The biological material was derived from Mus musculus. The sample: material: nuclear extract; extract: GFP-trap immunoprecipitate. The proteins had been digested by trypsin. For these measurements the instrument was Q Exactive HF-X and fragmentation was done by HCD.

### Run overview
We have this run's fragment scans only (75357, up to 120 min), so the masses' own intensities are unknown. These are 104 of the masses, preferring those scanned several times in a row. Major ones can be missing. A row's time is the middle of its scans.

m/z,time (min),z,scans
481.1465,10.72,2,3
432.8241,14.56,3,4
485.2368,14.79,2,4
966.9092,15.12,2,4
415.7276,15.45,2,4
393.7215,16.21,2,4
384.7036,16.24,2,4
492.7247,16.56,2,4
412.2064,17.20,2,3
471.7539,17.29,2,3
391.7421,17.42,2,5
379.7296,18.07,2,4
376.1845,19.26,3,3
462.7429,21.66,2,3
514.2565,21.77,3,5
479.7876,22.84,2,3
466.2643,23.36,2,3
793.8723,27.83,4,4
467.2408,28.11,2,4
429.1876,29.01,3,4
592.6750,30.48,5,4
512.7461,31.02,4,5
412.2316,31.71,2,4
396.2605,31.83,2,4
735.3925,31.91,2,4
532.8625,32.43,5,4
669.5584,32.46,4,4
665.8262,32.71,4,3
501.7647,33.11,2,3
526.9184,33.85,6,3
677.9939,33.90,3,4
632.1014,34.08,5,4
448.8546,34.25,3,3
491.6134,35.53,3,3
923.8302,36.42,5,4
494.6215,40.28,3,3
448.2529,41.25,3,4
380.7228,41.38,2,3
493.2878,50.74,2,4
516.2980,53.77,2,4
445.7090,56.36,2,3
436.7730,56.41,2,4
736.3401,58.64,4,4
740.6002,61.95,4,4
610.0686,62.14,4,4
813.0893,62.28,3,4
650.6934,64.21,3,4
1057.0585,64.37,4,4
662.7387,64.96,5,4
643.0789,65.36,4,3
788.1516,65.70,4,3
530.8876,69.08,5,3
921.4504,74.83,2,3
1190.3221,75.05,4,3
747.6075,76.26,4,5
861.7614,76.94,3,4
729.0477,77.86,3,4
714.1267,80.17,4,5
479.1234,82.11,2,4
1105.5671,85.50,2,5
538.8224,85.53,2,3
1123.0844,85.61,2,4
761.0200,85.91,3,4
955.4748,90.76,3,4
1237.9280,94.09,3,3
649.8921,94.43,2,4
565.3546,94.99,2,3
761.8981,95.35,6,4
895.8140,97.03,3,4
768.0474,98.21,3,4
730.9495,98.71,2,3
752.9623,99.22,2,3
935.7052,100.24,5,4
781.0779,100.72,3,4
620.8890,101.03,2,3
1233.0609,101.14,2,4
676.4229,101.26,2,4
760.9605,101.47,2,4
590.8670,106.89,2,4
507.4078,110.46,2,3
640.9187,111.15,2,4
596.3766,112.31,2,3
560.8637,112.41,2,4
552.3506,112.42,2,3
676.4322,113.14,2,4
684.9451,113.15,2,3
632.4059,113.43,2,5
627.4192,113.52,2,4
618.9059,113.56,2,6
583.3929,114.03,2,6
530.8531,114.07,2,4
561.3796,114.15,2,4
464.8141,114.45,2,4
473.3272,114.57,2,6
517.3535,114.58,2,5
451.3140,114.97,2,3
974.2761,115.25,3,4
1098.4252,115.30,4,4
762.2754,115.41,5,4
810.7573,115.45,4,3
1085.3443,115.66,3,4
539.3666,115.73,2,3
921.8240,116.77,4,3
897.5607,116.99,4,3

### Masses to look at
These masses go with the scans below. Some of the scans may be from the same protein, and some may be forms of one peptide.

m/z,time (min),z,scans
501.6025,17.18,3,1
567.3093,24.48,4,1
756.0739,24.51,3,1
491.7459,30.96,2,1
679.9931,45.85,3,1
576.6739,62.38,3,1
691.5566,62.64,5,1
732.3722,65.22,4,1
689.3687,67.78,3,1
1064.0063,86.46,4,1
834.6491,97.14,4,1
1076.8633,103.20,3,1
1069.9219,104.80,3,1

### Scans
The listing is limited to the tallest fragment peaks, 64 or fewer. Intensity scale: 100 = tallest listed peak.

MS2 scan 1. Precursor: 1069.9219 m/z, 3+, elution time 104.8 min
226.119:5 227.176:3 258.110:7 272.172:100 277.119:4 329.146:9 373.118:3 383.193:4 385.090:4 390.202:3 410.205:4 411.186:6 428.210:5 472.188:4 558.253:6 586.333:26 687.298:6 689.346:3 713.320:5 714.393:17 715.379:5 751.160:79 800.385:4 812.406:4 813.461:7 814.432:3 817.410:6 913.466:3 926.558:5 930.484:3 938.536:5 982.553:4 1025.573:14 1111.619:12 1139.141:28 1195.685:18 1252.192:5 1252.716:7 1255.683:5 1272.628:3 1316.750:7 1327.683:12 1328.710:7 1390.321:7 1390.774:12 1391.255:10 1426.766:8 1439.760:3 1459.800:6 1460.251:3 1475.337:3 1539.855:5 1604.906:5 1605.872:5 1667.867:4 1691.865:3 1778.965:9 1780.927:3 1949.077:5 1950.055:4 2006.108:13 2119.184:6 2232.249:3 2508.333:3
Peptide candidates:
1. QEAVFELLGGISSPAEIPAGTILGLTVRDPR picked at isotope +1 (good)
What each peak is: 226.119: int PAG | 227.176: int LL | 258.110: b2 | 272.172: y2 | 277.119: int FE | 329.146: b3 | 390.202: int FEL | 410.205: b4-H2O | 411.186: b4-NH3 | 428.210: b4 | 558.253: b5-NH3 | 687.298: b6-NH3 | 800.385: b7-NH3 | 817.410: b7 | 913.466: b8-NH3 | 930.484: b8 | 938.536: y18++ | 1025.573: y20++ | 1139.141: y23++ | 1195.685: y24++ | 1252.192: y25++ | 1316.750: y26++ | 1459.800: b29-NH3++ | 1475.337: y29++ | 1539.855: y30++

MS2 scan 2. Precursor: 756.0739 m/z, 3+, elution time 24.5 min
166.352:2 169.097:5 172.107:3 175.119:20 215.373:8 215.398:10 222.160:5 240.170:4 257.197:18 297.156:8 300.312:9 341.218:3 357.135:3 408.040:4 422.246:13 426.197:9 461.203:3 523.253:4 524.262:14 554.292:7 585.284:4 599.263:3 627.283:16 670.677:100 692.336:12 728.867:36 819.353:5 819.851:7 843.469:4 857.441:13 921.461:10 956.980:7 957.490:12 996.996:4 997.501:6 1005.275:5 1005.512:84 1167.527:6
Peptide candidates:
1. KKPAQEKPSQWDTSRGPVAR (good)
What each peak is: 169.097: int PA | 175.119: y1 | 240.170: b2-NH3 | 257.197: b2 | 297.156: int PAQ | 422.246: y8++ | 426.197: int PAQE | 554.292: int PAQEK | 670.677: y18+++ | 728.867: y13++ | 843.469: y8 | 857.441: y15++ | 921.461: y16++ | 956.980: y17++ | 957.490: y17++ 13C | 996.996: y18-NH3++ | 997.501: y18-NH3++ 13C | 1005.512: y18++

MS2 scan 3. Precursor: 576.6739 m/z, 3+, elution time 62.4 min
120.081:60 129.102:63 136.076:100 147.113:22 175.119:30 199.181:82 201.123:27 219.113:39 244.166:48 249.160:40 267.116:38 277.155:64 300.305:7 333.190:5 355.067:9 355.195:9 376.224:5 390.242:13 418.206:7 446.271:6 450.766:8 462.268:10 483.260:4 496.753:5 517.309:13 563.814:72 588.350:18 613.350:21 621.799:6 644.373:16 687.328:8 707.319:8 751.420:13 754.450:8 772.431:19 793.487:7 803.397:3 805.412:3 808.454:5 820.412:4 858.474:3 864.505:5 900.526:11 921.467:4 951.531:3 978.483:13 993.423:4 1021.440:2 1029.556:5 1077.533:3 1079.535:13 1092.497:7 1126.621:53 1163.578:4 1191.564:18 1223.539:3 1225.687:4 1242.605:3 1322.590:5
Peptide candidates:
1. LIYLVPEKQLLNER (firm)
What each peak is: 136.076: Imm-Y | 175.119: y1 | 199.181: a2 | 249.160: int IY-CO | 277.155: int IY | 355.195: int PEK | 376.224: int YLV | 390.242: b3 | 418.206: y3 | 450.766: y7++ | 483.260: int PEKQ | 563.814: y9++ | 613.350: y10++ | 644.373: y5 | 751.420: y12++ | 772.431: y6 | 864.505: precursor++ | 900.526: y7 | 1126.621: y9 | 1225.687: y10

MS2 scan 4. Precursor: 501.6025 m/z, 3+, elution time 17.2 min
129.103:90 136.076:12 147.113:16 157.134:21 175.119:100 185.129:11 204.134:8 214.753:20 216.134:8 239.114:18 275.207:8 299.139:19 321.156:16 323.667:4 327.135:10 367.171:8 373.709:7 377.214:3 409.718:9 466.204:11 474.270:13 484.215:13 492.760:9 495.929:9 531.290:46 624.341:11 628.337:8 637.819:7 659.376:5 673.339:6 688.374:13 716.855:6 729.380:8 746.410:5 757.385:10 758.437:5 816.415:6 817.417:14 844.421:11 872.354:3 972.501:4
Peptide candidates:
1. IRTEQESKGPTTR (firm)
What each peak is: 175.119: y1 | 373.709: y7++ | 377.214: y3 | 474.270: y4 | 495.929: precursor-NH3+++ | 531.290: y5 | 628.337: b5 | 659.376: y6 | 729.380: y7-NH3 | 746.410: y7 | 757.385: b6 | 844.421: b7 | 972.501: b8

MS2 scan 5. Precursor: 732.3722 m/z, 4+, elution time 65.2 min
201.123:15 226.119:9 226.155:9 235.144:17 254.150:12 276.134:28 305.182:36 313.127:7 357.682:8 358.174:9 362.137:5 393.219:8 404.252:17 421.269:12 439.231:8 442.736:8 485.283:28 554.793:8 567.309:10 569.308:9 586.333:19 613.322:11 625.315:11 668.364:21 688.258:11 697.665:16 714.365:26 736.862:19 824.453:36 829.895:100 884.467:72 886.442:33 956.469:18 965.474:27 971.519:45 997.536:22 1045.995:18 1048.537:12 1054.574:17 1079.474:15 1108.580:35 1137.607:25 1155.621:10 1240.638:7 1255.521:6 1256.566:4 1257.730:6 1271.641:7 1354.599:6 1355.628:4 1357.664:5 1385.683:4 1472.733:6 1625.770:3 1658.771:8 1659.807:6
Peptide candidates:
1. FQVTHTVALGTIGESNYHFGVTYVGTK (firm)
What each peak is: 201.123: int VT | 276.134: b2 | 305.182: y3 | 357.682: b6++ | 358.174: b3-NH3 | 404.252: y4 | 439.231: int VTHT | 442.736: b8++ | 554.793: y10++ | 567.309: y5 | 569.308: b11-H2O++ | 668.364: y6 | 714.365: b6 | 736.862: y13++ | 824.453: y8 | 829.895: y15++ | 884.467: b8 | 886.442: y16++ | 956.469: y18-H2O++ | 965.474: y18++ | 971.519: y9 | 997.536: b9 | 1048.537: y20-H2O++ | 1054.574: b10 | 1108.580: y10 | 1137.607: b11-H2O | 1155.621: b11 | 1271.641: y11 | 1385.683: y12 | 1472.733: y13 | 1658.771: y15

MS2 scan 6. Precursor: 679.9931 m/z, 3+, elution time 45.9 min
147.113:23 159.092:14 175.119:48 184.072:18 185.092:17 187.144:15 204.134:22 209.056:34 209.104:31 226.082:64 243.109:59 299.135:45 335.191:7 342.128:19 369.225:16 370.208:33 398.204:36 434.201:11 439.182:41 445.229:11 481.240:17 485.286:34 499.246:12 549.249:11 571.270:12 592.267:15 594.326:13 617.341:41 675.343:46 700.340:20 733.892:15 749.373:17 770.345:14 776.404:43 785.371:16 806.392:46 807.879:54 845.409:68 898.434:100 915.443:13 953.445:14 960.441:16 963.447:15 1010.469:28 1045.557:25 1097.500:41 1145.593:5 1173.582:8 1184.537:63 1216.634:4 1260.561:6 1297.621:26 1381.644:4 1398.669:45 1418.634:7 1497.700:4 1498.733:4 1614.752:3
Peptide candidates:
1. NQPSNVTLSSGFMAERDGK (firm)
What each peak is: 147.113: y1 | 185.092: int PS | 204.134: y2 | 226.082: b2-NH3 | 243.109: b2 | 299.135: int PSN | 398.204: int PSNV | 675.343: y6 | 749.373: y14++ | 898.434: y17++ | 953.445: y8 | 1010.469: y9 | 1097.500: y10 | 1184.537: y11 | 1297.621: y12 | 1381.644: y13-NH3 | 1398.669: y13

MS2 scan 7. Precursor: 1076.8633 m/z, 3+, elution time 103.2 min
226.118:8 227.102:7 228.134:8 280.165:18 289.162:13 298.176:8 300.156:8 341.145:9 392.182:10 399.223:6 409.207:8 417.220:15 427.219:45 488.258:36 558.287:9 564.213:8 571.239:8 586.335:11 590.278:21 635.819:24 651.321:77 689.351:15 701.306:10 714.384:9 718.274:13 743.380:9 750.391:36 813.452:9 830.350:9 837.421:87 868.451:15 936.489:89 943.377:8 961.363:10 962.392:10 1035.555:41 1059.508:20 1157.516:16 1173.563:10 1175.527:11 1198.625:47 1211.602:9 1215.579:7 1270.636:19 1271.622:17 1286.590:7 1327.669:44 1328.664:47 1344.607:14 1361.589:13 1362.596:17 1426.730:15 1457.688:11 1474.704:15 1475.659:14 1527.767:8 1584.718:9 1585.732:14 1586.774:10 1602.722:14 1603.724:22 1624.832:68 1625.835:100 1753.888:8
Peptide candidates: unassigned

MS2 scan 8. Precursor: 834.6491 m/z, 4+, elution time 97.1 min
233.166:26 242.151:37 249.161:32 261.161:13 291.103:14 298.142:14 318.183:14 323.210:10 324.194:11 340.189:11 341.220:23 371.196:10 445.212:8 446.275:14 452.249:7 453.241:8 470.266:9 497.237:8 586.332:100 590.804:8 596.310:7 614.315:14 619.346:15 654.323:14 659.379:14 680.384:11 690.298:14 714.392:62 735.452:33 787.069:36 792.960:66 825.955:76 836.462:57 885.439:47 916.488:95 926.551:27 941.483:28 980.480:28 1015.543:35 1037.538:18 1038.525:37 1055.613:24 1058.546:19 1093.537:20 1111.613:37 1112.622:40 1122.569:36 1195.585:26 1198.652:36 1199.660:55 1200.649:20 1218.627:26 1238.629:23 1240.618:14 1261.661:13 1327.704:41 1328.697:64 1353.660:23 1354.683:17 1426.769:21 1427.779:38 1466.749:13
Peptide candidates:
1. SAPAEFMNVSGESFISSQLDSLSDDFTGLRK (tentative)
What each peak is: 836.462: y7 | 941.483: y17++ | 1038.525: y9 | 1058.546: y19++ | 1238.629: y11 | 1353.660: y12 | 1466.749: y13

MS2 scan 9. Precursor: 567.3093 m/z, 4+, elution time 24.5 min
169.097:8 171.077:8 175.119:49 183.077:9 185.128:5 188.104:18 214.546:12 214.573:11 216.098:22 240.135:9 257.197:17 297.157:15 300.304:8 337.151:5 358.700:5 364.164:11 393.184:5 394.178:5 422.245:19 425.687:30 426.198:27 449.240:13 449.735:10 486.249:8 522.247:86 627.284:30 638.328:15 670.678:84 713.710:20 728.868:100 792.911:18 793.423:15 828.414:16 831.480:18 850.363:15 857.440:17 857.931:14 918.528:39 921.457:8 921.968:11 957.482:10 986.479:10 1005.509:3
The same neutral mass as scan 2, in a different charge state and at about the same time. Shared peaks include scan 2's b2, y1, y8++, y13++, y15++, y16++, y18++ and y18+++.
Peptide candidates:
1. KKPAQEKPSQWDTSRGPVAR (good)
What each peak is: 175.119: y1 | 257.197: b2 | 297.157: int PAQ | 422.245: y8++ | 426.198: int PAQE | 486.249: y13+++ | 638.328: y17+++ | 670.678: y18+++ | 728.868: y13++ | 792.911: y14++ | 857.440: y15++ | 921.457: y16++ | 1005.509: y18++

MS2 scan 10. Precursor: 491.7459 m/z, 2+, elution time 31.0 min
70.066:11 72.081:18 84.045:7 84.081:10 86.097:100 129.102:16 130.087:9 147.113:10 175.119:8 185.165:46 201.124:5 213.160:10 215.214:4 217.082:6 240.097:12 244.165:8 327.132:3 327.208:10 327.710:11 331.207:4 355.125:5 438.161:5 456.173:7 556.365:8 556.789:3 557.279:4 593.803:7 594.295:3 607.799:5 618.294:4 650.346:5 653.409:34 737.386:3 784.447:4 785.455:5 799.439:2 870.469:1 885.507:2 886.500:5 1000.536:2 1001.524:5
Peptide candidates:
1. SGTSEFLNK (fair)
What each peak is: 84.045: Imm-E-H2O | 84.081: Imm-K-NH3 | 86.097: Imm-L/I | 129.102: y1-H2O | 130.087: y1-NH3 | 147.113: y1 | 650.346: y5 | 737.386: y6

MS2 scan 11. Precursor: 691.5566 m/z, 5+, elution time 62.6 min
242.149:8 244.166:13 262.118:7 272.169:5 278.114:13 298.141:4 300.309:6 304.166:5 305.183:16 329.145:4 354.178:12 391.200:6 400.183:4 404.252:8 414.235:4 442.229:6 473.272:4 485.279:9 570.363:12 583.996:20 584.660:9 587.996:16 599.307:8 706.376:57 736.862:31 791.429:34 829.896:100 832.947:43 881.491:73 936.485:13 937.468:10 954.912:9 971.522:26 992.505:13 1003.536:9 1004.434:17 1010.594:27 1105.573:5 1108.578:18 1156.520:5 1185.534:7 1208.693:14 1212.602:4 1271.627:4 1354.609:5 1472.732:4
Compared with scan 5, the neutral mass is about 527.29 Da heavier. Recurring here: scan 5's y3, y4, y9, y10, y13, y13++ and y15++. Moved by the same mass, divided by the ion's charge: scan 5's b8++ to 706.376 (b13++ here).
Peptide candidates:
1. GLSNRFQVTHTVALGTIGESNYHFGVTYVGTK (good)
What each peak is: 242.149: int ALG | 278.114: int NY | 304.166: int FGV | 305.183: y3 | 354.178: b4-H2O | 404.252: y4 | 706.376: b13++ | 736.862: y13++ | 791.429: b15++ | 829.896: y15++ | 832.947: b16-H2O++ | 971.522: y9 | 1003.536: b9 | 1108.578: y10 | 1472.732: y13

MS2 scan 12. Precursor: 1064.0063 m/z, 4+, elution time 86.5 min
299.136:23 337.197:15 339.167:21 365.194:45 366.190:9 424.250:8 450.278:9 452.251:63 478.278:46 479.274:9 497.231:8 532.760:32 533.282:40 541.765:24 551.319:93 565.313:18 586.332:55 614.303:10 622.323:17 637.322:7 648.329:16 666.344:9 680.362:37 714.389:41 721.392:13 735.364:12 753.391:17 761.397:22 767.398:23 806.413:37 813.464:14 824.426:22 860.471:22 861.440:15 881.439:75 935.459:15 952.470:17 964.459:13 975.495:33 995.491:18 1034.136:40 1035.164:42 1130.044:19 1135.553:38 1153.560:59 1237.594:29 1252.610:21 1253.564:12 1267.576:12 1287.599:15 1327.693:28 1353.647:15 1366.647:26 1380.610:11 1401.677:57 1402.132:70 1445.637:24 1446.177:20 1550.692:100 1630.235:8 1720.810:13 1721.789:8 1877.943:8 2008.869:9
Peptide candidates:
1. AGHVLSTSAGNSAPNSPMAMLHISSNPEKEFDDVIDNIMR (firm)
What each peak is: 299.136: int PNS | 337.197: a4 | 365.194: b4 | 478.278: b5 | 532.760: b12-H2O++ | 533.282: y4 | 541.765: b12++ | 565.313: b6 | 666.344: b7 | 735.364: b8-H2O | 753.391: b8 | 761.397: y6 | 806.413: b9-H2O | 824.426: b9 | 860.471: y7 | 881.439: b10 | 975.495: y8 | 995.491: b11 | 1034.136: y27+++ | 1130.044: y19++ | 1135.553: b13-H2O | 1153.560: b13 | 1237.594: y10 | 1287.599: y22++ | 1366.647: y11 | 1401.677: y24++ | 1720.810: y14

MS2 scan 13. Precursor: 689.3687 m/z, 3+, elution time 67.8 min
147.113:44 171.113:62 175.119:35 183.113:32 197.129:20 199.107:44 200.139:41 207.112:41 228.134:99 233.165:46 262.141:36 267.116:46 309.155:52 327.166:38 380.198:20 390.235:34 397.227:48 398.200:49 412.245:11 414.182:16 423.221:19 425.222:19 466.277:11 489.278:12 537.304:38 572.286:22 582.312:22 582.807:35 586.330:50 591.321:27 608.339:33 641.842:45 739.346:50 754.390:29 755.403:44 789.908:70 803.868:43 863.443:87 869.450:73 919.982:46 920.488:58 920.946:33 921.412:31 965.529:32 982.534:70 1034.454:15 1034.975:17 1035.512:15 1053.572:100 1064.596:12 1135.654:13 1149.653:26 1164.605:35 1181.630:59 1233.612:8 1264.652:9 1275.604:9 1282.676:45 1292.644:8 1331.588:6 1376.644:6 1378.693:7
Peptide candidates:
1. AGVLFAEDQAKDLLEKYR (good)
What each peak is: 175.119: y1 | 200.139: a3 | 228.134: b3 | 466.277: y3 | 754.390: y12++ | 789.908: y13++ | 863.443: y14++ | 919.982: y15++ | 920.488: y15++ 13C | 1135.654: y9

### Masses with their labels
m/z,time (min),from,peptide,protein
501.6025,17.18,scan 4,IRTEQESKGPTTR,Itsn2
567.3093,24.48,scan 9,KKPAQEKPSQWDTSRGPVAR,Predicted gene 4779 (A0A1B0GR91)
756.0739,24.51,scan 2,KKPAQEKPSQWDTSRGPVAR,Predicted gene 4779 (A0A1B0GR91)
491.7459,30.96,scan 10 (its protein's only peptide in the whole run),SGTSEFLNK (uncertain),"Hsp90b1, if the peptide is right (rests on one peptide)"
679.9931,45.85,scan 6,NQPSNVTLSSGFMAERDGK,Pop1
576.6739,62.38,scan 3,LIYLVPEKQLLNER,Itsn2
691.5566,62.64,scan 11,GLSNRFQVTHTVALGTIGESNYHFGVTYVGTK,Tomm40
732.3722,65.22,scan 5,FQVTHTVALGTIGESNYHFGVTYVGTK,Tomm40
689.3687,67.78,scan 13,AGVLFAEDQAKDLLEKYR,Pop1
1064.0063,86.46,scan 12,AGHVLSTSAGNSAPNSPMAMLHISSNPEKEFDDVIDNIMR,Tfeb
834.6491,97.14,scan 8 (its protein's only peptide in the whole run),SAPAEFMNVSGESFISSQLDSLSDDFTGLRK (uncertain),"Ints6l, if the peptide is right (rests on one peptide)"
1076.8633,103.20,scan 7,unknown,-
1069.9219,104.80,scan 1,QEAVFELLGGISSPAEIPAGTILGLTVRDPR picked at isotope +1,Pop1

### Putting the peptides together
- Scans 1, 6 and 13: 3 peptides of Processing of 1, ribonuclease P/MRP family, (S. cerevisiae) (Pop1, Q8K205). These scans cover residues 15-33, 483-513 and 698-715 of its 1045 residues.
- Scans 3 and 4: 2 peptides of Intersectin-2 (Itsn2, Q9Z0R6). These scans cover residues 552-565 and 1620-1632 of its 1659 residues.
- Scans 5 and 11: 2 peptides of Mitochondrial import receptor subunit TOM40 homolog (Tomm40, Q9QYA2). These scans cover residues 108-139 of its 361 residues.